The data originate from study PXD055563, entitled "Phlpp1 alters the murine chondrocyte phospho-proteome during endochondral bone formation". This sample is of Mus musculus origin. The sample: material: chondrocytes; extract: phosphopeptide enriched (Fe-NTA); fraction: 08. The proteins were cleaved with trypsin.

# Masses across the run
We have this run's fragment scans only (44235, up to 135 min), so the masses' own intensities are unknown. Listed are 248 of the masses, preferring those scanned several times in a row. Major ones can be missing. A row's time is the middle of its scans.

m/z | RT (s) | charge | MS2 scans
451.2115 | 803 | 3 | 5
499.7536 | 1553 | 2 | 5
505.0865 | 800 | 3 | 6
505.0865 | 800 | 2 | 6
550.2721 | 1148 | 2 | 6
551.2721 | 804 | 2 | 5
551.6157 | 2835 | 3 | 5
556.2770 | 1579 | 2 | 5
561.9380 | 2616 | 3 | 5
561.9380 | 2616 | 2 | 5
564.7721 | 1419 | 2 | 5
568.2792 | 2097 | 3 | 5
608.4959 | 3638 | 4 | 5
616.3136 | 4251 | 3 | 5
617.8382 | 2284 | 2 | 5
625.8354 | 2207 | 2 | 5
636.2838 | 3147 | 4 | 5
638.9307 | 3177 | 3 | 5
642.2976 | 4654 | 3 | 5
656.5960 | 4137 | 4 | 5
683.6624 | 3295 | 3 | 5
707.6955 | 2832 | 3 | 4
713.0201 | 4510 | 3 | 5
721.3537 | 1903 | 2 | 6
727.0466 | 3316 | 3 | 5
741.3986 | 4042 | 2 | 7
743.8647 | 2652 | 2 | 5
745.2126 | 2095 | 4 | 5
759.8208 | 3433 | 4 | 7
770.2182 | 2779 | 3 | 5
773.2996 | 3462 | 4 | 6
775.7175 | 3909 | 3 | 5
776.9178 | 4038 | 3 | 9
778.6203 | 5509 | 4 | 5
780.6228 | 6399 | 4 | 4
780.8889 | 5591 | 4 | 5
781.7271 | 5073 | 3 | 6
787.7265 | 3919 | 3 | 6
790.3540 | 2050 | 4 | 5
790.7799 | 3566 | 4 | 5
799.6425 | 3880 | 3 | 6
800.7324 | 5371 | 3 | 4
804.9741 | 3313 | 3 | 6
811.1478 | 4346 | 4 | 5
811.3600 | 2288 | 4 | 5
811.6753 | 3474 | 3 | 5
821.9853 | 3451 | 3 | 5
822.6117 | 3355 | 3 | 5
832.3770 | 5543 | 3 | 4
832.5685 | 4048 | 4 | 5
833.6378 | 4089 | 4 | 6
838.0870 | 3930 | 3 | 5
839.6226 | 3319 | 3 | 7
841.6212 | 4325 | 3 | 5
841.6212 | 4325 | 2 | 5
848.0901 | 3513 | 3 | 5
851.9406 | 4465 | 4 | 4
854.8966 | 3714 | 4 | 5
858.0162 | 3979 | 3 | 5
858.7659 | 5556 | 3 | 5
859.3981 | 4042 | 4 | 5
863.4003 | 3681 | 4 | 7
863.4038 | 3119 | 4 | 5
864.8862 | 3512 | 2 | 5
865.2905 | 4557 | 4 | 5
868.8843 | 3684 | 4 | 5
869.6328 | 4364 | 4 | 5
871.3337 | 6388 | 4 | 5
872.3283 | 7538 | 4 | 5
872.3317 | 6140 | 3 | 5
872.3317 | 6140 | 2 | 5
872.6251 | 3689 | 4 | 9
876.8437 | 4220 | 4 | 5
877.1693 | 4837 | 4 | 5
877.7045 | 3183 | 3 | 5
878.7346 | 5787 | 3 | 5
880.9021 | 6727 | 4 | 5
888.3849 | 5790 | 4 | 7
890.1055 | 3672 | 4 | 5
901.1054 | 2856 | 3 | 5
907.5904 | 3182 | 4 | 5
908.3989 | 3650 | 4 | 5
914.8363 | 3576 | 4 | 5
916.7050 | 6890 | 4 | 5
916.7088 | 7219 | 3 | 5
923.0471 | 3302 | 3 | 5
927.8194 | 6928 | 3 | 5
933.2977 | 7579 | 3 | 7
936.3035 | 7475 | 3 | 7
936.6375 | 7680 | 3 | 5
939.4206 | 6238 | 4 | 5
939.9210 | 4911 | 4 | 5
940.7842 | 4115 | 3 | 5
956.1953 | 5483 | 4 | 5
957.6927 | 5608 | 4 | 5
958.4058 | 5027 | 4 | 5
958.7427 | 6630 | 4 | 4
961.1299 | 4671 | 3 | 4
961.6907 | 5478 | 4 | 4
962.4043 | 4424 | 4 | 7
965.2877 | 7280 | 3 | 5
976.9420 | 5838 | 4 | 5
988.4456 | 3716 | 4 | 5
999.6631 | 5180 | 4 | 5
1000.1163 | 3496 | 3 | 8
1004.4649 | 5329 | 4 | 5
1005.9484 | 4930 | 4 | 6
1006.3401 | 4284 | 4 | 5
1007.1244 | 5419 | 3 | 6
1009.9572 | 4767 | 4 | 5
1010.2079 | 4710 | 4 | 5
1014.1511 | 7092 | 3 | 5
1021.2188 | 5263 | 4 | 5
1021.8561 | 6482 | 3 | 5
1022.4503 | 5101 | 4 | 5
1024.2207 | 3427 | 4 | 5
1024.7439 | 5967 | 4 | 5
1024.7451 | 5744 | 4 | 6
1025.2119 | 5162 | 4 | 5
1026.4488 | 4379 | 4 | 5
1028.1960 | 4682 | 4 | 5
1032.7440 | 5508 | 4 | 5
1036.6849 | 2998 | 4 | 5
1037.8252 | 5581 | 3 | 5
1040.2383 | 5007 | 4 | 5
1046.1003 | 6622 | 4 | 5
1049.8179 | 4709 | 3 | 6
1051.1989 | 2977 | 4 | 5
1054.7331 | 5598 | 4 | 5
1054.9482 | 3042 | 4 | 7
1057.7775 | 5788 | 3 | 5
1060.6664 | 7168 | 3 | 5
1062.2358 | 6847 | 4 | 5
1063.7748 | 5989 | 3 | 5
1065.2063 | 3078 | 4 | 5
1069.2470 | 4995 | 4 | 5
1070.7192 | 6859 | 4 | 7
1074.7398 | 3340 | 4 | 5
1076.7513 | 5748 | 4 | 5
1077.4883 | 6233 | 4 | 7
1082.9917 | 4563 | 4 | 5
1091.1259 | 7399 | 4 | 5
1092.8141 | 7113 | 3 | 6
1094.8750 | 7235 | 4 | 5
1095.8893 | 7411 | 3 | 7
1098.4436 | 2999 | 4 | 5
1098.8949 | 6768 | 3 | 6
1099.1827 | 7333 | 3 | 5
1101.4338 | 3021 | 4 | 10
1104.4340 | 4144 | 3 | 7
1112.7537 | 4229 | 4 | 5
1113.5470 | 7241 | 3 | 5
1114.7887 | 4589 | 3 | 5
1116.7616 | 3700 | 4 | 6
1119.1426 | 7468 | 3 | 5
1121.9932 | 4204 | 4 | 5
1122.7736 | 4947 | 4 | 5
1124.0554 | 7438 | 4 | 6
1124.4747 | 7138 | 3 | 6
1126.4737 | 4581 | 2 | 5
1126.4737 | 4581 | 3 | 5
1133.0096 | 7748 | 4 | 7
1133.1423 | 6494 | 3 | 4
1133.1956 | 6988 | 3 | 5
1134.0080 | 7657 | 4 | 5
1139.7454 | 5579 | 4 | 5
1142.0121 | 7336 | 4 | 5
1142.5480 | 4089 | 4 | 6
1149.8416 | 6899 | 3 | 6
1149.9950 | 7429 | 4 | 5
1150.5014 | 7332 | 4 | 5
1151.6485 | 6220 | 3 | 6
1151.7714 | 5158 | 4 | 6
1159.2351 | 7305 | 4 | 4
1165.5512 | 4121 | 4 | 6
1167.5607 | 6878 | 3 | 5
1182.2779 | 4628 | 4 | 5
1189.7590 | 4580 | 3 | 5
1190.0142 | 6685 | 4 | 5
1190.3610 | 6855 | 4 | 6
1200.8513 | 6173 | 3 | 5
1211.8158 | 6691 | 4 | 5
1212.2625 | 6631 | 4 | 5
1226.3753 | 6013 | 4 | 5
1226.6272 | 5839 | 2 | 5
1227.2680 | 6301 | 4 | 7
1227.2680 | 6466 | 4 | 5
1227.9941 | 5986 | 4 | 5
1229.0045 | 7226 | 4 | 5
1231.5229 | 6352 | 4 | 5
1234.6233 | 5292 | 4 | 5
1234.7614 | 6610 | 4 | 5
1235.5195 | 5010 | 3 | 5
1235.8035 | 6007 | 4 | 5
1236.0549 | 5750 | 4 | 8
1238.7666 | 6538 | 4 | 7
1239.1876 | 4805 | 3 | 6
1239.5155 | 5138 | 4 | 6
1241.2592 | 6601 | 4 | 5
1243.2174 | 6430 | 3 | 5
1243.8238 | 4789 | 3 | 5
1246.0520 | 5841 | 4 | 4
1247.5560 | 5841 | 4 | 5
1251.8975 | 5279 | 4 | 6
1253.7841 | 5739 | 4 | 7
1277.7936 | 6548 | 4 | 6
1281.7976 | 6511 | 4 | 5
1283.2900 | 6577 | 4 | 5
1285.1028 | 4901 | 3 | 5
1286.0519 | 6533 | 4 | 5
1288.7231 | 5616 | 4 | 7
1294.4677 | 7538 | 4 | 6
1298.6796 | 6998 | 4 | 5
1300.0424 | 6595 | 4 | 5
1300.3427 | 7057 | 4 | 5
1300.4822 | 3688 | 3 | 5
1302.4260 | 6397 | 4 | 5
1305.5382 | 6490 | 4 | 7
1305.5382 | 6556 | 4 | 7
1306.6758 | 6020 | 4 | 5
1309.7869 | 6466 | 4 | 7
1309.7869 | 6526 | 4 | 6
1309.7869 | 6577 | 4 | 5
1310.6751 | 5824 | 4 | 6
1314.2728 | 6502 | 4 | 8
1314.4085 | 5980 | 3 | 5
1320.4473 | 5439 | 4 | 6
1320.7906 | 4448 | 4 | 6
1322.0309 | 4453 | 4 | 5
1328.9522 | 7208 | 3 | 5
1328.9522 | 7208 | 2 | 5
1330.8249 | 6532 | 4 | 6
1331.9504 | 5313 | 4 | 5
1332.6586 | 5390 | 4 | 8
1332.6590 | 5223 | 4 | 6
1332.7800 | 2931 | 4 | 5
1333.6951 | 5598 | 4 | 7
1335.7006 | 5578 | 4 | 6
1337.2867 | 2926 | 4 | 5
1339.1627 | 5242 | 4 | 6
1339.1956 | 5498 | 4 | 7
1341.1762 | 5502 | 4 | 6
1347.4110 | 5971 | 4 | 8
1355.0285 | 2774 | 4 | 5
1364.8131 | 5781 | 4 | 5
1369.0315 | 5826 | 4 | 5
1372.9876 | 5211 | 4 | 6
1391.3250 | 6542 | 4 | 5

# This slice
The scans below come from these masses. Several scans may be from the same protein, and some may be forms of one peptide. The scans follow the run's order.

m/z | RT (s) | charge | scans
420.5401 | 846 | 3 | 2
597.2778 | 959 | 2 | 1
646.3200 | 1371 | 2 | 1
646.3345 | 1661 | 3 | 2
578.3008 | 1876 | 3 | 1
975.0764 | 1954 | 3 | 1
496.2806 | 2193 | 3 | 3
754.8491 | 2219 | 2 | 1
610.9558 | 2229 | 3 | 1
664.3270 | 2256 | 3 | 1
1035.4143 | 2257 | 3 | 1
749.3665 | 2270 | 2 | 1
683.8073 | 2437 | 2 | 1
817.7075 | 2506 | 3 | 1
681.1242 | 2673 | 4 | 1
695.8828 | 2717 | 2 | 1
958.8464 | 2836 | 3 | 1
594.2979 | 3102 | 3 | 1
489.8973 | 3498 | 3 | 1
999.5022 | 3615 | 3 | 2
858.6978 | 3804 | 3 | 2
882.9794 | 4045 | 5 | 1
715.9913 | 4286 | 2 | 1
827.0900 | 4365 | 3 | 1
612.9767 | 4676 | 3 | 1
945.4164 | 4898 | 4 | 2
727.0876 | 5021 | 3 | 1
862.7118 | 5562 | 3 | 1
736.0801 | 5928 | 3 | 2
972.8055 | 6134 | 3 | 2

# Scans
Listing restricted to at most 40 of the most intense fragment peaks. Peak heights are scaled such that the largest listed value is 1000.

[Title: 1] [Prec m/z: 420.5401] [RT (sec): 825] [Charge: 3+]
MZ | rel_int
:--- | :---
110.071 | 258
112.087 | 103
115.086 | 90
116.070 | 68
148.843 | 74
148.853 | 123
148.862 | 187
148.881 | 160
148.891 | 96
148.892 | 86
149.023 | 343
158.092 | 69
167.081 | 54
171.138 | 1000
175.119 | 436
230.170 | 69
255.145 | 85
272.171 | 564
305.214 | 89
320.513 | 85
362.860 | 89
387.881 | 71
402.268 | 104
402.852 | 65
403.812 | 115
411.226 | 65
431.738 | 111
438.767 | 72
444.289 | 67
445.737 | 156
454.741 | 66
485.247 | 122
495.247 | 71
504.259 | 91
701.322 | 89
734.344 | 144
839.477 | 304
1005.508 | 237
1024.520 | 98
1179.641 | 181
Shortlist:
1) (tmtpro)-RSESGS(ph)PR, probability 0.99
Matched peaks:
| m/z | ion |
|---|---|
| 112.087 | immonium R-NH3 |
| 158.092 | y1-NH3 |
| 175.119 | y1 |
| 255.145 | y2-NH3 |
| 272.171 | y2 |
| 305.214 | intact tag |
| 387.881 | prec-H3PO4+++ |
| 411.226 | b5++ |
| 445.737 | b6-H3PO4++ |
| 485.247 | y5-H3PO4 |
| 701.322 | y7-H3PO4 |

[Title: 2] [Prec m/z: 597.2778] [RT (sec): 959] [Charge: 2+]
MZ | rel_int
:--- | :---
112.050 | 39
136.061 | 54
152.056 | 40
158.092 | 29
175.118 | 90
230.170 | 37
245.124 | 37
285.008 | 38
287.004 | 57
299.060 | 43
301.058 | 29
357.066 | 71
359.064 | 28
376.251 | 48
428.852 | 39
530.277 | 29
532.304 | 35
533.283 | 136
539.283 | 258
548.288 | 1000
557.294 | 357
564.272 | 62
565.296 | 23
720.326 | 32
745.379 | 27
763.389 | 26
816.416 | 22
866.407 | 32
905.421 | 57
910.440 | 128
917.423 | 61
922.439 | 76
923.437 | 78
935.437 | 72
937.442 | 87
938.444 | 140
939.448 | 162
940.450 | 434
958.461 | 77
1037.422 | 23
Shortlist:
1) (tmtpro)-ASS(ph)SGSASR, probability 0.65
2) (tmtpro)-AS(ph)SSGSASR, probability 0.30
Matched peaks, assuming the first:
| m/z | ion |
|---|---|
| 158.092 | y1-NH3 |
| 175.118 | y1 |
| 245.124 | y2-NH3 |
| 376.251 | b1 |
| 532.304 | b3-H3PO4 |
| 548.288 | prec-H3PO4++ |
| 564.272 | y6 |
| 720.326 | y8-H3PO4 |
| 763.389 | b6-H3PO4 |

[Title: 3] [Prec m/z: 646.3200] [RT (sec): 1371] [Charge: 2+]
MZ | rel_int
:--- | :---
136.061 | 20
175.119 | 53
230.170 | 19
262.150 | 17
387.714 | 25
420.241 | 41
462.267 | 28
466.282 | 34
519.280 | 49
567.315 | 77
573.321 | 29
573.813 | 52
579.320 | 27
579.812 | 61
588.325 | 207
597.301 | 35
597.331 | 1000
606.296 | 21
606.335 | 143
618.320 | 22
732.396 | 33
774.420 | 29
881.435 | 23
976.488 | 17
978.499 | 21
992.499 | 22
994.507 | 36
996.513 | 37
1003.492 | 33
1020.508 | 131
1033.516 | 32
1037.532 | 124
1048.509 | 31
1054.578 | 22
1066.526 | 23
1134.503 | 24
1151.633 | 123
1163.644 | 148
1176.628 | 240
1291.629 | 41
Shortlist:
1) (tmtpro)-DRS(ph)SLSSR, probability 0.50
2) (tmtpro)-DRSS(ph)LSSR, probability 0.50
Matched peaks, assuming the first:
| m/z | ion |
|---|---|
| 175.119 | y1 |
| 262.150 | y2 |
| 387.714 | y7-H3PO4++ |
| 420.241 | b1 |
| 462.267 | y4 |
| 597.331 | prec-H3PO4++ |
| 618.320 | y6-H3PO4 |
| 732.396 | b4-H3PO4 |
| 774.420 | y7-H3PO4 |
| 1291.629 | prec |

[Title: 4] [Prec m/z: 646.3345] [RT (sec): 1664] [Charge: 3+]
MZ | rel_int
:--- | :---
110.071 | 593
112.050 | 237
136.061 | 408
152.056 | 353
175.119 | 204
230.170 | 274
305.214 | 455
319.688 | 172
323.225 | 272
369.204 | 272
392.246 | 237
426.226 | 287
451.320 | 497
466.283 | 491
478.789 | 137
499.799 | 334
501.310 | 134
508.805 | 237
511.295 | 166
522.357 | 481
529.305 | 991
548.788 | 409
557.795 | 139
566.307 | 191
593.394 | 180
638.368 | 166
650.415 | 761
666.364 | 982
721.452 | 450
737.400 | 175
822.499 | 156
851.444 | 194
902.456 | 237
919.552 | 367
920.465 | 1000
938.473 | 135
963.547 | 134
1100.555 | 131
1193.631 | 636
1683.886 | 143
Shortlist:
1) (tmtpro)-SHHANS(ph)PTAGAAK(tmtpro), probability 0.99
Matched peaks:
| m/z | ion |
|---|---|
| 110.071 | immonium H |
| 305.214 | intact tag |
| 369.204 | b4++ |
| 392.246 | b1 |
| 426.226 | b5++ |
| 451.320 | y1 |
| 501.310 | a2 |
| 511.295 | b2-H2O |
| 522.357 | y2 |
| 529.305 | b2 |
| 593.394 | y3 |
| 638.368 | a3 |
| 650.415 | y4 |
| 666.364 | b3 |
| 721.452 | y5 |
| 737.400 | b4 |
| 822.499 | y6 |
| 851.444 | b5 |
| 919.552 | y7 |
| 920.465 | b6-H3PO4 |

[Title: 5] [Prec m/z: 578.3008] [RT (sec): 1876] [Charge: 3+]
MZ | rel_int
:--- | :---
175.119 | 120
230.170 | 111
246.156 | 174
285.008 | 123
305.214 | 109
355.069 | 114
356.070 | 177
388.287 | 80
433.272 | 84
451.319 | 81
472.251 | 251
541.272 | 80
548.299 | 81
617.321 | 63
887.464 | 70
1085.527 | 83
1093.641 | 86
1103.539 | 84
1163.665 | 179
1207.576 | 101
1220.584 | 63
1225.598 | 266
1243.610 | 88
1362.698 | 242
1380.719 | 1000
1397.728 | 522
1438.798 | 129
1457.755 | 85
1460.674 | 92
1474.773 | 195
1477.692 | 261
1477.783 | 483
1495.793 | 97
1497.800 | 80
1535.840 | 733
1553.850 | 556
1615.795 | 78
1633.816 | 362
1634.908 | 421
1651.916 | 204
Shortlist:
1) (tmtpro)-QGK(tmtpro)GDS(ph)PEAR, probability 0.95
Matched peaks:
| m/z | ion |
|---|---|
| 175.119 | y1 |
| 246.156 | y2 |
| 305.214 | intact tag |
| 433.272 | b1 |
| 472.251 | y4 |
| 541.272 | y5-H3PO4 |
| 1163.665 | b6-H3PO4 |
| 1225.598 | y8-H2O |

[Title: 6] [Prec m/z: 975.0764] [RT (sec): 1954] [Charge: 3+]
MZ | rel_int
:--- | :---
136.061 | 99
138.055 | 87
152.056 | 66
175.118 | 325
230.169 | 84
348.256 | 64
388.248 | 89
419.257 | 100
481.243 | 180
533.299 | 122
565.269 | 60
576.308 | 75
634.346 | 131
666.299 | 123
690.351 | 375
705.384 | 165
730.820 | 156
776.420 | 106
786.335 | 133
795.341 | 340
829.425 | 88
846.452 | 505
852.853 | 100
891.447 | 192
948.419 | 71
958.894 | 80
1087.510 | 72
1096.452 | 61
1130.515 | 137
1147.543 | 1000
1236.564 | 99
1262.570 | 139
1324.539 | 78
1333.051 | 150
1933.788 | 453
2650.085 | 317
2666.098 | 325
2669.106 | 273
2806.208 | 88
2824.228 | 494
Shortlist:
1) (tmtpro)-NNTAADTEDEES(ph)DGEDRGGGTSGVR, probability 0.99
Matched peaks:
| m/z | ion |
|---|---|
| 175.118 | y1 |
| 419.257 | b1 |
| 481.243 | y10++ |
| 533.299 | b2 |
| 565.269 | y12-H2O++ |
| 576.308 | y6 |
| 634.346 | b3 |
| 666.299 | y14-H3PO4++ |
| 690.351 | y8 |
| 705.384 | b4 |
| 730.820 | y15-H3PO4++ |
| 776.420 | b5 |
| 795.341 | y16-H3PO4++ |
| 829.425 | y9-NH3 |
| 846.452 | y9 |
| 852.853 | y17-H3PO4++ |
| 891.447 | b6 |
| 1096.452 | y22-H3PO4++ |
| 1130.515 | y12-NH3 |
| 1147.543 | y12 |
| 1236.564 | b9 |
| 1262.570 | y13 |

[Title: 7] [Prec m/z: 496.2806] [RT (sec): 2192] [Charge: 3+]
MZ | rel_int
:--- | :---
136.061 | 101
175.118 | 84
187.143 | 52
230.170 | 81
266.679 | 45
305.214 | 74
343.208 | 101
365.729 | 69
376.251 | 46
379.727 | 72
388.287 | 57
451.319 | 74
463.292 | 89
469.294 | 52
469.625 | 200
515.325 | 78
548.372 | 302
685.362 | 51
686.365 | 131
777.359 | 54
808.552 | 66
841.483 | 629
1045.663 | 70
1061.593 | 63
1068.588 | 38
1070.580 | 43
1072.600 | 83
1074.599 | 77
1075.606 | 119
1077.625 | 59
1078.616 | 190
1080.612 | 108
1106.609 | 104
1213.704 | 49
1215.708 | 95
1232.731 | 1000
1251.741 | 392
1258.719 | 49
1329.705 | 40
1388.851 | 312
Shortlist:
1) (tmtpro)-ARPET(ph)PK(tmtpro), probability 0.99
Matched peaks:
| m/z | ion |
|---|---|
| 266.679 | b2++ |
| 305.214 | intact tag |
| 376.251 | b1 |
| 379.727 | b4++ |
| 451.319 | y1 |
| 515.325 | b2-NH3 |
| 548.372 | y2 |
| 841.483 | b5-H3PO4 |

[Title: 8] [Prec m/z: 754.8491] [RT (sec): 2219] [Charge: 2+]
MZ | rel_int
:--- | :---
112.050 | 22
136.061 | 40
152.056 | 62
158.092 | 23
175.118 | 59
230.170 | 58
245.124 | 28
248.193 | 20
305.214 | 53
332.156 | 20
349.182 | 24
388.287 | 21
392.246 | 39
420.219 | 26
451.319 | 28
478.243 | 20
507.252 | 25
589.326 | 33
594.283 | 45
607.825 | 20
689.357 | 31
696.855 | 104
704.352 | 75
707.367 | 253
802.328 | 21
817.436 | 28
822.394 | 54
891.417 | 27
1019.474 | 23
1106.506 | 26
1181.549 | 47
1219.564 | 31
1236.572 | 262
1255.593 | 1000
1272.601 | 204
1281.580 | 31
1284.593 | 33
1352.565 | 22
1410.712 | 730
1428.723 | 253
Shortlist:
1) (tmtpro)-SQS(ph)DLSSASSR, probability 0.99
Matched peaks:
| m/z | ion |
|---|---|
| 158.092 | y1-NH3 |
| 175.118 | y1 |
| 245.124 | y2-NH3 |
| 305.214 | intact tag |
| 332.156 | y3-NH3 |
| 349.182 | y3 |
| 392.246 | b1 |
| 420.219 | y4 |
| 507.252 | y5 |
| 589.326 | b3-H3PO4 |
| 594.283 | y6 |
| 689.357 | y7-H2O |
| 704.352 | b4-H3PO4 |
| 707.367 | y7 |
| 802.328 | b4 |
| 817.436 | b5-H3PO4 |
| 822.394 | y8 |
| 891.417 | y9-H3PO4 |
| 1019.474 | y10-H3PO4 |

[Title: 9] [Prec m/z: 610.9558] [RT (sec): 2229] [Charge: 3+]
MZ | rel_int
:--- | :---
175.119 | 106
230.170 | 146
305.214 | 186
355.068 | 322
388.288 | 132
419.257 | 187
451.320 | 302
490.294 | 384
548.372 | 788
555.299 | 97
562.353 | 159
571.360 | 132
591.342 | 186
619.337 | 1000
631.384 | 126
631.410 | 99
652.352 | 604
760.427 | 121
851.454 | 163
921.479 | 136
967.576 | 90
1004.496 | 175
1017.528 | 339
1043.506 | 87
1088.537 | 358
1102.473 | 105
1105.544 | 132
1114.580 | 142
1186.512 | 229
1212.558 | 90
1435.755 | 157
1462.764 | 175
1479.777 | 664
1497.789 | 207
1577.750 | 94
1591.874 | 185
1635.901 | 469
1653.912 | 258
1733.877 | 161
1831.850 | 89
Shortlist:
1) (tmtpro)-RTS(ph)EEDT(ph)PK(tmtpro), probability 0.80
2) (tmtpro)-RT(ph)SEEDT(ph)PK(tmtpro), probability 0.15
Matched peaks, assuming the first:
| m/z | ion |
|---|---|
| 305.214 | intact tag |
| 451.320 | y1 |
| 548.372 | y2 |
| 562.353 | b2 |
| 631.384 | b3-H3PO4 |
| 631.410 | y3-H3PO4 |
| 760.427 | b4-H3PO4 |
| 1004.496 | b6-H3PO4 |
| 1102.473 | b6 |

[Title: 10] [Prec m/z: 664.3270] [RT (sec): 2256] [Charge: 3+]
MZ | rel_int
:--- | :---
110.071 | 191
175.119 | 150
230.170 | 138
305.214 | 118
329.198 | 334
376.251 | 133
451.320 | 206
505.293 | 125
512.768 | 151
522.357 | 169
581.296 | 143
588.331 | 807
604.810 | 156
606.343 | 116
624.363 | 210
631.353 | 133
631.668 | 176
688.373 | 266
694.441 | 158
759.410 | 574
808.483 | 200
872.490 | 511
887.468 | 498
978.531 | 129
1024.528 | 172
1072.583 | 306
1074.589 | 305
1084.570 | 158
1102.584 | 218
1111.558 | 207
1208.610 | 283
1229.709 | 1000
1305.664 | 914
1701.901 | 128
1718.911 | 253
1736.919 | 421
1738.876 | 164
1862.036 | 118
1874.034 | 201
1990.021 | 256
Shortlist:
1) (tmtpro)-AET(ph)PPSHQAGTQLNR, probability 0.99
Matched peaks:
| m/z | ion |
|---|---|
| 110.071 | immonium H |
| 175.119 | y1 |
| 305.214 | intact tag |
| 376.251 | b1 |
| 505.293 | b2 |
| 512.768 | y9++ |
| 588.331 | b3-H3PO4 |
| 604.810 | y11++ |
| 631.353 | y5 |
| 631.668 | prec-H3PO4+++ |
| 688.373 | y6 |
| 759.410 | y7 |
| 887.468 | y8 |
| 1024.528 | y9 |
| 1111.558 | y10 |
| 1208.610 | y11 |
| 1305.664 | y12 |

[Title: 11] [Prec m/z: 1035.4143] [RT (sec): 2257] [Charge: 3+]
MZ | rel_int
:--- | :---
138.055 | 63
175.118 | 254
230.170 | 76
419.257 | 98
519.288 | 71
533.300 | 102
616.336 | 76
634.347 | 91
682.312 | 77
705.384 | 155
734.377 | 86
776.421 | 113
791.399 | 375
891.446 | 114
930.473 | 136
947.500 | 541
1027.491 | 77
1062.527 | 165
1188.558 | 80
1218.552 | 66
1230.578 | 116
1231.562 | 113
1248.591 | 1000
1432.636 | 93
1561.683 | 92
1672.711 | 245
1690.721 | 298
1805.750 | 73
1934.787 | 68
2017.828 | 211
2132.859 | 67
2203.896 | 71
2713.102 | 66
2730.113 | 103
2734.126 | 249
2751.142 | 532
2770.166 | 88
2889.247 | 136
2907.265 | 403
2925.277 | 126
Shortlist:
1) (tmtpro)-NNTAADT(ph)EDEES(ph)DGEDRGGGTSGSLR, probability 0.99
Matched peaks:
| m/z | ion |
|---|---|
| 175.118 | y1 |
| 419.257 | b1 |
| 519.288 | y5 |
| 533.300 | b2 |
| 616.336 | b3-H2O |
| 634.347 | b3 |
| 682.312 | y14++ |
| 705.384 | b4 |
| 734.377 | y8 |
| 776.421 | b5 |
| 791.399 | y9 |
| 891.446 | b6 |
| 930.473 | y10-NH3 |
| 947.500 | y10 |
| 1062.527 | y11 |
| 1218.552 | b9-H3PO4 |
| 1230.578 | y13-H2O |
| 1231.562 | y13-NH3 |
| 1248.591 | y13 |
| 1432.636 | y15-H3PO4 |
| 1561.683 | y16-H3PO4 |
| 1690.721 | y17-H3PO4 |
| 1805.750 | y18-H3PO4 |
| 1934.787 | y19-H3PO4 |

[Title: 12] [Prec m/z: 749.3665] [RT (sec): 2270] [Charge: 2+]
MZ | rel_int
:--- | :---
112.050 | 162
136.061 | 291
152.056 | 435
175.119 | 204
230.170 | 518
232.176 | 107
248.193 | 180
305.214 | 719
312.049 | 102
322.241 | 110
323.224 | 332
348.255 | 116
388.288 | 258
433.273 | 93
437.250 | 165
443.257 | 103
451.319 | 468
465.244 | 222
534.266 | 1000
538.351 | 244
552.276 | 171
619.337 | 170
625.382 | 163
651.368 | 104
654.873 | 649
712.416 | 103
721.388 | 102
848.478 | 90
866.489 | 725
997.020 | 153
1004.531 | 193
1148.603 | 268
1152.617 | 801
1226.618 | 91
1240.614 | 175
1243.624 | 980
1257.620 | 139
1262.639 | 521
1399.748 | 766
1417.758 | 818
Shortlist:
1) (tmtpro)-C(cam)S(ph)PGSSSK(tmtpro), probability 0.99
Matched peaks:
| m/z | ion |
|---|---|
| 305.214 | intact tag |
| 437.250 | a1 |
| 451.319 | y1 |
| 465.244 | b1 |
| 534.266 | b2-H3PO4 |
| 538.351 | y2 |
| 625.382 | y3 |
| 712.416 | y4 |
| 848.478 | y6-H2O |
| 866.489 | y6 |

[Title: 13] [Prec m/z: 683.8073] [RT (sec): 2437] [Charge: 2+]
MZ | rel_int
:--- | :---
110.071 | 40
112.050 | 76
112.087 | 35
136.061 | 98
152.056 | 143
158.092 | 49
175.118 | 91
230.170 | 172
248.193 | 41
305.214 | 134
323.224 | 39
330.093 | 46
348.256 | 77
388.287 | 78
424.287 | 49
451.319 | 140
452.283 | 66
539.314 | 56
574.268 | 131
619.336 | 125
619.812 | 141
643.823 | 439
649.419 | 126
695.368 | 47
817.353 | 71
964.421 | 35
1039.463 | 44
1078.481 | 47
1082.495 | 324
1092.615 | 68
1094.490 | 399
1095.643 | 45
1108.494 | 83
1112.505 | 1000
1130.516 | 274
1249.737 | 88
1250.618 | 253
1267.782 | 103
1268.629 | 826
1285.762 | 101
Shortlist:
1) (tmtpro)-FSSS(ph)GGGGGGGR, probability 0.65
2) (tmtpro)-FSS(ph)SGGGGGGGR, probability 0.25
Matched peaks, assuming the first:
| m/z | ion |
|---|---|
| 112.087 | immonium R-NH3 |
| 158.092 | y1-NH3 |
| 175.118 | y1 |
| 305.214 | intact tag |
| 424.287 | a1 |
| 452.283 | b1 |
| 539.314 | b2 |
| 574.268 | y8 |
| 695.368 | b4-H3PO4 |
| 817.353 | y11-H3PO4 |

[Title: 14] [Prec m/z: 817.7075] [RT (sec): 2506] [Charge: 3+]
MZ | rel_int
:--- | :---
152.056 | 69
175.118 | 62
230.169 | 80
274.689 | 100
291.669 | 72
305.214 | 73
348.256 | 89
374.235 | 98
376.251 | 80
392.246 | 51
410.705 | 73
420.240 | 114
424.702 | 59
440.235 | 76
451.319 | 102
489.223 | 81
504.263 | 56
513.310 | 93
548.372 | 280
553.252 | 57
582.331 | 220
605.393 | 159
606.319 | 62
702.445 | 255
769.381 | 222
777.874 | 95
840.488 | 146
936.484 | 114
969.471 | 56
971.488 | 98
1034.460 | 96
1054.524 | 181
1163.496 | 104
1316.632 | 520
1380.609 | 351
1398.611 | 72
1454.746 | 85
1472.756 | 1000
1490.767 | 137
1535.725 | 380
Shortlist:
1) (tmtpro)-AHS(ph)PAEGASSESSS(ph)PGPK(tmtpro), probability 0.50
2) (tmtpro)-AHS(ph)PAEGASSESS(ph)SPGPK(tmtpro), probability 0.15
3) (tmtpro)-AHS(ph)PAEGASSES(ph)SSPGPK(tmtpro), probability 0.15
4) (tmtpro)-AHS(ph)PAEGAS(ph)SESSSPGPK(tmtpro), probability 0.10
Matched peaks, assuming the first:
| m/z | ion |
|---|---|
| 274.689 | y2++ |
| 291.669 | b3-H3PO4++ |
| 305.214 | intact tag |
| 348.256 | a1 |
| 376.251 | b1 |
| 424.702 | b5++ |
| 440.235 | b6-H3PO4++ |
| 451.319 | y1 |
| 489.223 | b6++ |
| 504.263 | b8-H3PO4++ |
| 513.310 | b2 |
| 548.372 | y2 |
| 553.252 | b8++ |
| 582.331 | b3-H3PO4 |
| 605.393 | y3 |
| 702.445 | y4 |
| 936.484 | b7-H3PO4 |
| 1034.460 | b7 |

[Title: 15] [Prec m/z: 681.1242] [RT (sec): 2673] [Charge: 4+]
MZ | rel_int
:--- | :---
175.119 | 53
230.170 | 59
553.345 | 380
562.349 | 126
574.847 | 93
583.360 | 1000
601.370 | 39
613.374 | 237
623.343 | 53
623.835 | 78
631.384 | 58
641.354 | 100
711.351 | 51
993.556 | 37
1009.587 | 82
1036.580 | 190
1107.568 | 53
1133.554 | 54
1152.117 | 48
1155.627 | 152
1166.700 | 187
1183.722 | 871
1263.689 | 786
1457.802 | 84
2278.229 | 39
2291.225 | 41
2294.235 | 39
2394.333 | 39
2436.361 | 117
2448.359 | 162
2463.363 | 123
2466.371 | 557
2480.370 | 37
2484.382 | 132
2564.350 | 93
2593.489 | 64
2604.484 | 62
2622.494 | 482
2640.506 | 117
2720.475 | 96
Shortlist:
1) (tmtpro)-SS(ph)PASK(tmtpro)PGSTPSRPSSAK(tmtpro), probability 0.25
2) (tmtpro)-SSPASK(tmtpro)PGST(ph)PSRPSSAK(tmtpro), probability 0.10
Matched peaks, assuming the first:
| m/z | ion |
|---|---|
| 574.847 | b6-H3PO4++ |
| 623.835 | b6++ |
| 1457.802 | y12-H2O |

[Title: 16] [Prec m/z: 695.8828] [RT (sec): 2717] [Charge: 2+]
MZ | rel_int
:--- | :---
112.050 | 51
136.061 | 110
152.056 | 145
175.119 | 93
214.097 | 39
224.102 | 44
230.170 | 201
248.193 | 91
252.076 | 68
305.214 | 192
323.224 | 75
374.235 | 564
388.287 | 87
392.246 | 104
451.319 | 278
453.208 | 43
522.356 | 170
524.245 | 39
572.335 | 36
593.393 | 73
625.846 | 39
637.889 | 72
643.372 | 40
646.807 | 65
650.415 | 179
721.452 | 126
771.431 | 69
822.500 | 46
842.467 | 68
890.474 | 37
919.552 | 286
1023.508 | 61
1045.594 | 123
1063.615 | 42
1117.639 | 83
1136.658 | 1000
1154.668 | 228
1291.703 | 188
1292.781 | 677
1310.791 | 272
Relative to scan 4, the neutral mass is about 546.23 Da lighter. Recurring here: that scan's y1, y2, y3, y4, y5, y6 and y7.
Shortlist:
1) (tmtpro)-S(ph)PTAGAAK(tmtpro), probability 0.99
Matched peaks:
| m/z | ion |
|---|---|
| 305.214 | intact tag |
| 451.319 | y1 |
| 522.356 | y2 |
| 572.335 | b3-H3PO4 |
| 593.393 | y3 |
| 643.372 | b4-H3PO4 |
| 650.415 | y4 |
| 721.452 | y5 |
| 771.431 | b6-H3PO4 |
| 822.500 | y6 |
| 842.467 | b7-H3PO4 |
| 919.552 | y7 |

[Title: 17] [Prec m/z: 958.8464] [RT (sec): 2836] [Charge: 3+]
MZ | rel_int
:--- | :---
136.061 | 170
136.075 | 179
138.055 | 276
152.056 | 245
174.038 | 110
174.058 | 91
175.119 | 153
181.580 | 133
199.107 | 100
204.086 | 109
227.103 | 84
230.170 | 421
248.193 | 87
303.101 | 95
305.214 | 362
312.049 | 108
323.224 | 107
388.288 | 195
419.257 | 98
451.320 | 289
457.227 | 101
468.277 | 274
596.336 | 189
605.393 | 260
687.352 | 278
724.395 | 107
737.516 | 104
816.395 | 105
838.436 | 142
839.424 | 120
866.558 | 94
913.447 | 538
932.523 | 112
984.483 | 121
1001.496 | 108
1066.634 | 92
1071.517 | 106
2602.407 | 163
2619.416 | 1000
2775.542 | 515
Shortlist:
1) (tmtpro)-K(tmtpro)EAEQGS(ph)GEEK(tmtpro)EEK(tmtpro), probability 0.90
Matched peaks:
| m/z | ion |
|---|---|
| 305.214 | intact tag |
| 451.320 | y1 |
| 737.516 | b1 |
| 866.558 | b2 |
| 1066.634 | b4 |

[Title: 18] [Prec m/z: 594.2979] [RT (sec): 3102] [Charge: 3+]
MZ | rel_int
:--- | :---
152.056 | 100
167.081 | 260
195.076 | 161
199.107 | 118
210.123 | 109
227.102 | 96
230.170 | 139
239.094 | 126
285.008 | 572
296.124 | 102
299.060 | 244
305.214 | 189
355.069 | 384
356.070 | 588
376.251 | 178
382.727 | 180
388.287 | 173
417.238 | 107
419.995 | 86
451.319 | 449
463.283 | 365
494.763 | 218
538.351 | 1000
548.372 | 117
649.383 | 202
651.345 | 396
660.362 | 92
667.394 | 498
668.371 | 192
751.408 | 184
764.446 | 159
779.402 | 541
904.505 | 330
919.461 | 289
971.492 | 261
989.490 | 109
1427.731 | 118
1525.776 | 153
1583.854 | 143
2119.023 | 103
Shortlist:
1) (tmtpro)-ASMGQAS(ph)PESK(tmtpro), probability 0.99
Matched peaks:
| m/z | ion |
|---|---|
| 199.107 | internal-PE-CO |
| 227.102 | internal-PE |
| 305.214 | intact tag |
| 376.251 | b1 |
| 382.727 | y4++ |
| 417.238 | y5-H3PO4++ |
| 451.319 | y1 |
| 463.283 | b2 |
| 538.351 | y2 |
| 649.383 | y3-H2O |
| 651.345 | b4 |
| 667.394 | y3 |
| 751.408 | a5 |
| 764.446 | y4 |
| 779.402 | b5 |
| 904.505 | y6-H3PO4 |
| 919.461 | b7-H3PO4 |

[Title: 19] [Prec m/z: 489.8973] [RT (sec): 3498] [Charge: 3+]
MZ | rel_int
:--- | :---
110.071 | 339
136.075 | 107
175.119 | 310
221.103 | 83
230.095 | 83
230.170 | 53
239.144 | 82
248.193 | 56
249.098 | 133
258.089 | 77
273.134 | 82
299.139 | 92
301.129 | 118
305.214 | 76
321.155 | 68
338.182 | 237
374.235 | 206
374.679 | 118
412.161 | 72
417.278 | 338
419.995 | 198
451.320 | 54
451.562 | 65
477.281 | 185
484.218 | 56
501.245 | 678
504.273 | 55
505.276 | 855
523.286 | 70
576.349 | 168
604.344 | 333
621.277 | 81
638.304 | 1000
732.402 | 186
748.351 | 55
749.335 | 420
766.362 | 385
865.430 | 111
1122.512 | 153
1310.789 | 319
Shortlist:
1) (tmtpro)-S(ph)MVQHYYR, probability 0.99
Matched peaks:
| m/z | ion |
|---|---|
| 110.071 | immonium H |
| 136.075 | immonium Y |
| 175.119 | y1 |
| 273.134 | internal-HY-CO |
| 301.129 | internal-HY |
| 305.214 | intact tag |
| 321.155 | y2-NH3 |
| 338.182 | y2 |
| 484.218 | b5++ |
| 501.245 | y3 |
| 505.276 | b2-H3PO4 |
| 604.344 | b3-H3PO4 |
| 621.277 | y4-NH3 |
| 638.304 | y4 |
| 732.402 | b4-H3PO4 |
| 749.335 | y5-NH3 |
| 766.362 | y5 |
| 865.430 | y6 |

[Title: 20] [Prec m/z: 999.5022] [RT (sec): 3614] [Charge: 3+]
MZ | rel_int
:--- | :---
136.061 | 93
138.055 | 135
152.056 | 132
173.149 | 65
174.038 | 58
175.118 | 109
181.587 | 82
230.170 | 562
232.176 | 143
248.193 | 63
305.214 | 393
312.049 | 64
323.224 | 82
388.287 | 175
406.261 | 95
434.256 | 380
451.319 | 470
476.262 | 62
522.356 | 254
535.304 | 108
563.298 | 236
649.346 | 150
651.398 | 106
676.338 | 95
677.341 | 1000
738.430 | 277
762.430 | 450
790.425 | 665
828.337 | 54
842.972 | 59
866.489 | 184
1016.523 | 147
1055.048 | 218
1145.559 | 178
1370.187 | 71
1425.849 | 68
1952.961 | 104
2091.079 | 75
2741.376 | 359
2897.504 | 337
Shortlist:
1) (tmtpro)-EENLPEES(ph)EEQK(tmtpro)QSEAK(tmtpro), probability 0.99
Matched peaks:
| m/z | ion |
|---|---|
| 305.214 | intact tag |
| 406.261 | a1 |
| 434.256 | b1 |
| 451.319 | y1 |
| 522.356 | y2 |
| 535.304 | a2 |
| 563.298 | b2 |
| 649.346 | a3 |
| 651.398 | y3 |
| 677.341 | b3 |
| 738.430 | y4 |
| 762.430 | a4 |
| 790.425 | b4 |
| 842.972 | y9++ |
| 866.489 | y5 |
| 1016.523 | b6 |
| 1055.048 | y13-H3PO4++ |
| 1145.559 | b7 |

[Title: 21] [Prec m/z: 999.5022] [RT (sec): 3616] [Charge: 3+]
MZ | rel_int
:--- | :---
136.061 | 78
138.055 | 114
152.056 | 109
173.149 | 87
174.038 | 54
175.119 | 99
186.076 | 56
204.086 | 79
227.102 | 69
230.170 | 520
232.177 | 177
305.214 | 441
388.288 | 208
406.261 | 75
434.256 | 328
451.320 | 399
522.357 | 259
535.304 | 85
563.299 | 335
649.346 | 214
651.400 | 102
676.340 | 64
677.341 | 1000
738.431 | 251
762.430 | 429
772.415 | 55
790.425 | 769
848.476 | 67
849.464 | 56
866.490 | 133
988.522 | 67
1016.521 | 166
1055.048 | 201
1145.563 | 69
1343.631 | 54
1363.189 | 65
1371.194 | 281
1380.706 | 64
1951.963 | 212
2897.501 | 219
The same precursor as scan 20 and at about the same time. Recurring here: scan 20's b4, b6, b7, y1, y2, y3, y4 and y5.
Shortlist:
1) (tmtpro)-EENLPEES(ph)EEQK(tmtpro)QSEAK(tmtpro), probability 0.99
Matched peaks:
| m/z | ion |
|---|---|
| 227.102 | internal-PE |
| 305.214 | intact tag |
| 406.261 | a1 |
| 434.256 | b1 |
| 451.320 | y1 |
| 522.357 | y2 |
| 535.304 | a2 |
| 563.299 | b2 |
| 649.346 | a3 |
| 651.400 | y3 |
| 677.341 | b3 |
| 738.431 | y4 |
| 762.430 | a4 |
| 772.415 | b4-H2O |
| 790.425 | b4 |
| 848.476 | y5-H2O |
| 849.464 | y5-NH3 |
| 866.490 | y5 |
| 988.522 | a6 |
| 1016.521 | b6 |
| 1055.048 | y13-H3PO4++ |
| 1145.563 | b7 |
| 1343.631 | b9-H3PO4 |

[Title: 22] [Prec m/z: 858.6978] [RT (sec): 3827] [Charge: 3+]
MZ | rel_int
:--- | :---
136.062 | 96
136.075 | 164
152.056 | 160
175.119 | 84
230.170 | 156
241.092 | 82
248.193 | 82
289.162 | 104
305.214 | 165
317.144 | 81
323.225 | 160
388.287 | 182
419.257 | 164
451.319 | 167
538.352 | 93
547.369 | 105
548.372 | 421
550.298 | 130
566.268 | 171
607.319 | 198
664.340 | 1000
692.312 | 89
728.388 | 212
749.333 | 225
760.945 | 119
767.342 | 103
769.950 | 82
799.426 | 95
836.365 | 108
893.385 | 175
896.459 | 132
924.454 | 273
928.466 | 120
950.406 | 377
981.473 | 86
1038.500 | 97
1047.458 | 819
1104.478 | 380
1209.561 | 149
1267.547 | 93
Shortlist:
1) (tmtpro)-NMGGPYGGGNYGPGGSGGS(ph)GGYGGR, probability 0.85
2) (tmtpro)-NMGGPYGGGNYGPGGS(ph)GGSGGYGGR, probability 0.15
Matched peaks, assuming the first:
| m/z | ion |
|---|---|
| 136.075 | immonium Y |
| 175.119 | y1 |
| 289.162 | y3 |
| 305.214 | intact tag |
| 419.257 | b1 |
| 550.298 | b2 |
| 566.268 | y6 |
| 607.319 | b3 |
| 664.340 | b4 |
| 692.312 | y8-H3PO4 |
| 749.333 | y9-H3PO4 |
| 836.365 | y10-H3PO4 |
| 893.385 | y11-H3PO4 |
| 896.459 | a6 |
| 924.454 | b6 |
| 950.406 | y12-H3PO4 |
| 981.473 | b7 |
| 1038.500 | b8 |
| 1047.458 | y13-H3PO4 |
| 1104.478 | y14-H3PO4 |
| 1209.561 | b10 |
| 1267.547 | y15-H3PO4 |

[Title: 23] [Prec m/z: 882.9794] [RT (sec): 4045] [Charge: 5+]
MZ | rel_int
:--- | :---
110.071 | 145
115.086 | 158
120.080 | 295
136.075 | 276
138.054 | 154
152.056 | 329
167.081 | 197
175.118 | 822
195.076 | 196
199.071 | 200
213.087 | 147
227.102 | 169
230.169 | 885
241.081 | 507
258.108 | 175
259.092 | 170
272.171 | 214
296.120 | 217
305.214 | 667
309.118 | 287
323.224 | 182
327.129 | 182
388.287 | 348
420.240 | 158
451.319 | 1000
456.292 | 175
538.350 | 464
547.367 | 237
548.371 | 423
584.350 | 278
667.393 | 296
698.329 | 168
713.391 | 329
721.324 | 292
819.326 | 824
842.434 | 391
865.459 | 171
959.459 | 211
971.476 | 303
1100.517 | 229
Shortlist: unknown

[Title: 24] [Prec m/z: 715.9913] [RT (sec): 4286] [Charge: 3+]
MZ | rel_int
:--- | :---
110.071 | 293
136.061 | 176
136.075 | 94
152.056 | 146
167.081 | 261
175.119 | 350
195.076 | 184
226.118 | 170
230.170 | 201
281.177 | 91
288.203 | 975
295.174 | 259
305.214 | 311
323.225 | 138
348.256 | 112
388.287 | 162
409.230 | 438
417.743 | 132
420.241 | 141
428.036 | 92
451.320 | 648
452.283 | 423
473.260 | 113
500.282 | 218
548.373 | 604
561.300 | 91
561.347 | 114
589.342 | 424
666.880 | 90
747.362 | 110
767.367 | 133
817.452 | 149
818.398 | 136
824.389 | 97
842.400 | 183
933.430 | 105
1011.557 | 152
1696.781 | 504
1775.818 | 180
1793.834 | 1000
Shortlist:
1) (tmtpro)-FHLDQNM(ox)GSS(ph)EPDLR, probability 0.55
2) (tmtpro)-FHLDQNM(ox)GS(ph)SEPDLR, probability 0.40
Matched peaks, assuming the first:
| m/z | ion |
|---|---|
| 110.071 | immonium H |
| 175.119 | y1 |
| 288.203 | y2 |
| 295.174 | b2++ |
| 305.214 | intact tag |
| 409.230 | b4++ |
| 452.283 | b1 |
| 473.260 | b5++ |
| 500.282 | y4 |
| 561.347 | a2 |
| 589.342 | b2 |
| 817.452 | b4 |
| 842.400 | y8-H3PO4 |

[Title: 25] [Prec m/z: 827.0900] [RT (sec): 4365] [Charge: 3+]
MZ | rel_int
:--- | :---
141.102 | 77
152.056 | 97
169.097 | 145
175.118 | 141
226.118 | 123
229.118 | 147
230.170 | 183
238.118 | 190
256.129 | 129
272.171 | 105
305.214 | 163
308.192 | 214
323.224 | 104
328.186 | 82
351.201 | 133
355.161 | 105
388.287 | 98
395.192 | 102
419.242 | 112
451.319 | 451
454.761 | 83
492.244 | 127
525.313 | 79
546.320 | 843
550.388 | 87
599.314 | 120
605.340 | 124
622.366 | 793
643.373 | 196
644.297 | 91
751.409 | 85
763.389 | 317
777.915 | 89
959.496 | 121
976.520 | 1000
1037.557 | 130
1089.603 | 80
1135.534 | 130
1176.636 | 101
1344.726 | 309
Shortlist: unknown

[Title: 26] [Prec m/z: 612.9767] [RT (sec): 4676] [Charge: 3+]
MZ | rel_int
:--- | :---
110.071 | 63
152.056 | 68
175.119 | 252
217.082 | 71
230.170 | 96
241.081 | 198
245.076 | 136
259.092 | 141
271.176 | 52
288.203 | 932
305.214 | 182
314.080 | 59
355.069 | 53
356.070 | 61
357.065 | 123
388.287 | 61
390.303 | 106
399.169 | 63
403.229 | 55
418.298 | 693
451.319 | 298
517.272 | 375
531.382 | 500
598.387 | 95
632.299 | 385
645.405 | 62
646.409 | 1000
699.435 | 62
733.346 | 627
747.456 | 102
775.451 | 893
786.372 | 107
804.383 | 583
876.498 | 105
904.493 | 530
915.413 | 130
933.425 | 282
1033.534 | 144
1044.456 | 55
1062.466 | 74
Shortlist:
1) (tmtpro)-LLDEEEATDNDLR, probability 0.99
Matched peaks:
| m/z | ion |
|---|---|
| 175.119 | y1 |
| 217.082 | internal-TD |
| 241.081 | internal-EE-H2O |
| 245.076 | internal-DE |
| 259.092 | internal-EE |
| 271.176 | y2-NH3 |
| 288.203 | y2 |
| 305.214 | intact tag |
| 390.303 | a1 |
| 403.229 | y3 |
| 418.298 | b1 |
| 517.272 | y4 |
| 531.382 | b2 |
| 632.299 | y5 |
| 646.409 | b3 |
| 733.346 | y6 |
| 747.456 | a4 |
| 775.451 | b4 |
| 786.372 | y7-H2O |
| 804.383 | y7 |
| 876.498 | a5 |
| 904.493 | b5 |
| 915.413 | y8-H2O |
| 933.425 | y8 |
| 1033.534 | b6 |
| 1044.456 | y9-H2O |
| 1062.466 | y9 |

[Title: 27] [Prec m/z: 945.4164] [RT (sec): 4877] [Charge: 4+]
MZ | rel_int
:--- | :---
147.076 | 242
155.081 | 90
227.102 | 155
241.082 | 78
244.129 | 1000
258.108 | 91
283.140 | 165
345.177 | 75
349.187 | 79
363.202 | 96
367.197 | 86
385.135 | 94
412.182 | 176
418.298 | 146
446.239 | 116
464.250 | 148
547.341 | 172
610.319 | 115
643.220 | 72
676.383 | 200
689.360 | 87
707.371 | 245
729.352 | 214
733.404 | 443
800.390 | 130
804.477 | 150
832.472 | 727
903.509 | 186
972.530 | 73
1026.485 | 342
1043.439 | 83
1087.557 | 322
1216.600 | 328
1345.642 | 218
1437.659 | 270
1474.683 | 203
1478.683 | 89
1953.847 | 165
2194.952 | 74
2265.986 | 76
Shortlist:
1) (tmtpro)-LM(ox)EVLYASDEQEGQTEEPEAEEQAHDQQPQ, probability 0.60
Matched peaks:
| m/z | ion |
|---|---|
| 147.076 | y1 |
| 227.102 | y2-NH3 |
| 244.129 | y2 |
| 412.182 | y7++ |
| 418.298 | b1 |

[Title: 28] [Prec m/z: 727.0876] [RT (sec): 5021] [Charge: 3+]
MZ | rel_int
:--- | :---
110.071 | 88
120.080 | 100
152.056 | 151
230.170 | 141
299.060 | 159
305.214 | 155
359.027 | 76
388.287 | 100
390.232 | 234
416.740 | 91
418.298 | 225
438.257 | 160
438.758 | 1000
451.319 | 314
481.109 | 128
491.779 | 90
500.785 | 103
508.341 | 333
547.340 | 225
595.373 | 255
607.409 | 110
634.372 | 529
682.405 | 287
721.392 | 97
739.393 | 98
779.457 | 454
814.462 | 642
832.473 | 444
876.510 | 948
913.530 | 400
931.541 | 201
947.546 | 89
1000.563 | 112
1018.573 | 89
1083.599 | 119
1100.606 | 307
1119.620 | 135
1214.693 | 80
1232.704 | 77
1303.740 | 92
Shortlist:
1) (tmtpro)-LESPTVSTLAPPSSGK(tmtpro), probability 0.99
Matched peaks:
| m/z | ion |
|---|---|
| 305.214 | intact tag |
| 390.232 | y5++ |
| 418.298 | b1 |
| 438.758 | y6++ |
| 451.319 | y1 |
| 508.341 | y2 |
| 547.340 | b2 |
| 595.373 | y3 |
| 634.372 | b3 |
| 682.405 | y4 |
| 779.457 | y5 |
| 814.462 | b5-H2O |
| 832.473 | b5 |
| 876.510 | y6 |
| 913.530 | b6-H2O |
| 931.541 | b6 |
| 947.546 | y7 |
| 1000.563 | b7-H2O |
| 1018.573 | b7 |
| 1119.620 | b8 |
| 1214.693 | b9-H2O |
| 1232.704 | b9 |
| 1303.740 | b10 |

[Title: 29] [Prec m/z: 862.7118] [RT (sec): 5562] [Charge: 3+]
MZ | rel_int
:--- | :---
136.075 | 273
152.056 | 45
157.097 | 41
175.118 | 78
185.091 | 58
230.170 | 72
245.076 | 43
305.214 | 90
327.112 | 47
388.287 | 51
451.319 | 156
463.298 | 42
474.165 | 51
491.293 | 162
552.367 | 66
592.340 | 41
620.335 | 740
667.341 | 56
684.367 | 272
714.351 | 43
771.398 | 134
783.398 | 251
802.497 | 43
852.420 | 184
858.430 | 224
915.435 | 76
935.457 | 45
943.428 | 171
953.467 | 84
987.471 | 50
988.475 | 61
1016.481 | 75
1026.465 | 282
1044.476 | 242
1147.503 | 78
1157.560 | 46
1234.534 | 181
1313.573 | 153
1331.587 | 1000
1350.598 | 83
Shortlist: no confident match

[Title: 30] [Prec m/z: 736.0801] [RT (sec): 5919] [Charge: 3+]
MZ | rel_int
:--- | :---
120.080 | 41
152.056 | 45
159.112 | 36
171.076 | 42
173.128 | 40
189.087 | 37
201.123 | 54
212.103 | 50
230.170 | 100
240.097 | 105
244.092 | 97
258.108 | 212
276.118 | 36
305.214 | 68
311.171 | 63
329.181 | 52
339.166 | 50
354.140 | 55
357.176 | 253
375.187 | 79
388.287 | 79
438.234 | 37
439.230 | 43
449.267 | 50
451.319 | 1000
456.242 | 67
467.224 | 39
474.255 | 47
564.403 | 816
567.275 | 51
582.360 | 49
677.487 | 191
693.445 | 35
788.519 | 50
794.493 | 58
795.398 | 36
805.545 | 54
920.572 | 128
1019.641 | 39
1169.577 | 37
Shortlist:
1) STSVVEQGGIQTVDQLIK(tmtpro), probability 0.99
Matched peaks:
| m/z | ion |
|---|---|
| 171.076 | b2-H2O |
| 173.128 | internal-TV-CO |
| 189.087 | b2 |
| 201.123 | internal-TV |
| 244.092 | internal-DQ |
| 258.108 | b3-H2O |
| 276.118 | b3 |
| 305.214 | intact tag |
| 311.171 | internal-QTV-H2O |
| 329.181 | internal-QTV |
| 357.176 | b4-H2O |
| 375.187 | b4 |
| 451.319 | y1 |
| 456.242 | b5-H2O |
| 474.255 | b5 |
| 564.403 | y2 |
| 677.487 | y3 |
| 788.519 | y4-NH3 |
| 805.545 | y4 |
| 920.572 | y5 |
| 1019.641 | y6 |
| 1169.577 | b12-H2O |

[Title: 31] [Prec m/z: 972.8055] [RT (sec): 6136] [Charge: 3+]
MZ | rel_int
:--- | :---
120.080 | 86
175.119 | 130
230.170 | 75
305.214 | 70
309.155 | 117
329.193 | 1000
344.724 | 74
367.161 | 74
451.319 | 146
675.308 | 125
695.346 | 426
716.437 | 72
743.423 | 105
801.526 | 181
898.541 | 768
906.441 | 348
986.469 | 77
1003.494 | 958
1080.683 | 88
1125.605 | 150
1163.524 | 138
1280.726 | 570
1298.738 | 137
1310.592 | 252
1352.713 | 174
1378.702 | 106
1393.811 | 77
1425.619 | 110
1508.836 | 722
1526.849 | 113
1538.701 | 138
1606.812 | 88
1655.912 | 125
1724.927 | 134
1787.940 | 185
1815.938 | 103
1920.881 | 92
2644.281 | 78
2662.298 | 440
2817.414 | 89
Shortlist:
1) (tmtpro)-SRPALS(ph)PLGDIDFC(cam)PPNPGPDGPR, probability 0.90
Matched peaks:
| m/z | ion |
|---|---|
| 120.080 | immonium F |
| 175.119 | y1 |
| 305.214 | intact tag |
| 309.155 | internal-PPN |
| 329.193 | y3 |
| 367.161 | internal-PGPD |
| 695.346 | y7 |
| 716.437 | b4 |
| 898.541 | b6-H3PO4 |
| 906.441 | y9 |
| 986.469 | y10-NH3 |
| 1003.494 | y10 |
| 1163.524 | y11 |
| 1280.726 | b10-H3PO4 |
| 1310.592 | y12 |
| 1378.702 | b10 |
| 1393.811 | b11-H3PO4 |
| 1425.619 | y13 |
| 1508.836 | b12-H3PO4 |
| 1538.701 | y14 |
| 1606.812 | b12 |
| 1655.912 | b13-H3PO4 |
| 1815.938 | b14-H3PO4 |
| 1920.881 | y18 |

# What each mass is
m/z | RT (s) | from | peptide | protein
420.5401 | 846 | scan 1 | (tmtpro)-RSESGS(ph)PR | Scaf11
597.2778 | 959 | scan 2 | (tmtpro)-ASS(ph)SGSASR (site uncertain) | Mapre2
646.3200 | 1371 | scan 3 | (tmtpro)-DRS(ph)SLSSR (site uncertain) | Wwc2
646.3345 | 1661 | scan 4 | (tmtpro)-SHHANS(ph)PTAGAAK(tmtpro) | Mapre2
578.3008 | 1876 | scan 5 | (tmtpro)-QGK(tmtpro)GDS(ph)PEAR | Vcl
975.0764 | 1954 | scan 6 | (tmtpro)-NNTAADTEDEES(ph)DGEDRGGGTSGVR | a variant or close relative of Nipbl
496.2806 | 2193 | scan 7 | (tmtpro)-ARPET(ph)PK(tmtpro) | Nipbl
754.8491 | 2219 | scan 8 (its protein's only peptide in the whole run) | (tmtpro)-SQS(ph)DLSSASSR | Phactr2 (rests on one peptide)
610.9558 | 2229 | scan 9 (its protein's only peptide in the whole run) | (tmtpro)-RTS(ph)EEDT(ph)PK(tmtpro) (site uncertain) | Ing5 (rests on one peptide)
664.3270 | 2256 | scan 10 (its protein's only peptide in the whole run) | (tmtpro)-AET(ph)PPSHQAGTQLNR | Tnrc6c (rests on one peptide)
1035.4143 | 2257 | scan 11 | (tmtpro)-NNTAADT(ph)EDEES(ph)DGEDRGGGTSGSLR | Nipbl
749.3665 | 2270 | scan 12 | (tmtpro)-C(cam)S(ph)PGSSSK(tmtpro) | Znf280c
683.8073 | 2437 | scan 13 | (tmtpro)-FSSS(ph)GGGGGGGR (site uncertain) | KRT9 of Homo sapiens (or a close relative), a contaminant
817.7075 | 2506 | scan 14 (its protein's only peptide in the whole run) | (tmtpro)-AHS(ph)PAEGASSESSS(ph)PGPK(tmtpro) (site uncertain) | Flcn (rests on one peptide)
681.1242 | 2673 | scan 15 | (tmtpro)-SS(ph)PASK(tmtpro)PGSTPSRPSSAK(tmtpro) (only a guess) | Mapre2, if the peptide is right
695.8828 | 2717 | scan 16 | (tmtpro)-S(ph)PTAGAAK(tmtpro) | Mapre2
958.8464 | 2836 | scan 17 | (tmtpro)-K(tmtpro)EAEQGS(ph)GEEK(tmtpro)EEK(tmtpro) | Abcf1
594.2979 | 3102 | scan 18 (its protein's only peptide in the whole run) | (tmtpro)-ASMGQAS(ph)PESK(tmtpro) | Plxdc2 (rests on one peptide)
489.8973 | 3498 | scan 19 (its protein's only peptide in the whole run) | (tmtpro)-S(ph)MVQHYYR | Rab33b (rests on one peptide)
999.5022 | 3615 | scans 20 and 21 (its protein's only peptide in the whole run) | (tmtpro)-EENLPEES(ph)EEQK(tmtpro)QSEAK(tmtpro) | Golim4 (rests on one peptide)
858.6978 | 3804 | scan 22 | (tmtpro)-NMGGPYGGGNYGPGGSGGS(ph)GGYGGR (site uncertain) | Hnrnpa2b1
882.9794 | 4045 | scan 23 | unassigned | -
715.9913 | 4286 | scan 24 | (tmtpro)-FHLDQNM(ox)GSS(ph)EPDLR (site uncertain) | Wwc2
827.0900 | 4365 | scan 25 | unassigned | -
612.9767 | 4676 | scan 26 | (tmtpro)-LLDEEEATDNDLR | Pdcd6ip
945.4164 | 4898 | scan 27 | (tmtpro)-LM(ox)EVLYASDEQEGQTEEPEAEEQAHDQQPQ (uncertain) | Mapre2, if the peptide is right
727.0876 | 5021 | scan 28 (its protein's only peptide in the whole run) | (tmtpro)-LESPTVSTLAPPSSGK(tmtpro) | Pycr2 (rests on one peptide)
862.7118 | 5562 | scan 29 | unassigned | -
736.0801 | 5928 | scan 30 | STSVVEQGGIQTVDQLIK(tmtpro) | Pdcd6ip
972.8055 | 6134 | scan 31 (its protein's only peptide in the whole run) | (tmtpro)-SRPALS(ph)PLGDIDFC(cam)PPNPGPDGPR | Prr12 (rests on one peptide)

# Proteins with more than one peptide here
- Scans 2, 4 and 16: 3 peptides of Microtubule-associated protein RP/EB family member 2 (Mapre2, Q8R001). These scans cover residues 194-206 and 226-234 of its 326 residues. Scans 15 and 27 may belong here too.
- Scans 3 and 24: 2 peptides of Protein WWC2 (Wwc2, Q6NXJ0). These scans cover residues 253-267 and 977-984 of its 1187 residues.
- Scans 6, 7 and 11: 3 peptides of Nipped-B-like protein (Nipbl, Q6KCD5) or of its close relatives.
- Scans 26 and 30: 2 peptides of Programmed cell death 6-interacting protein (Pdcd6ip, Q9WU78). These scans cover residues 421-438 and 457-469 of its 869 residues.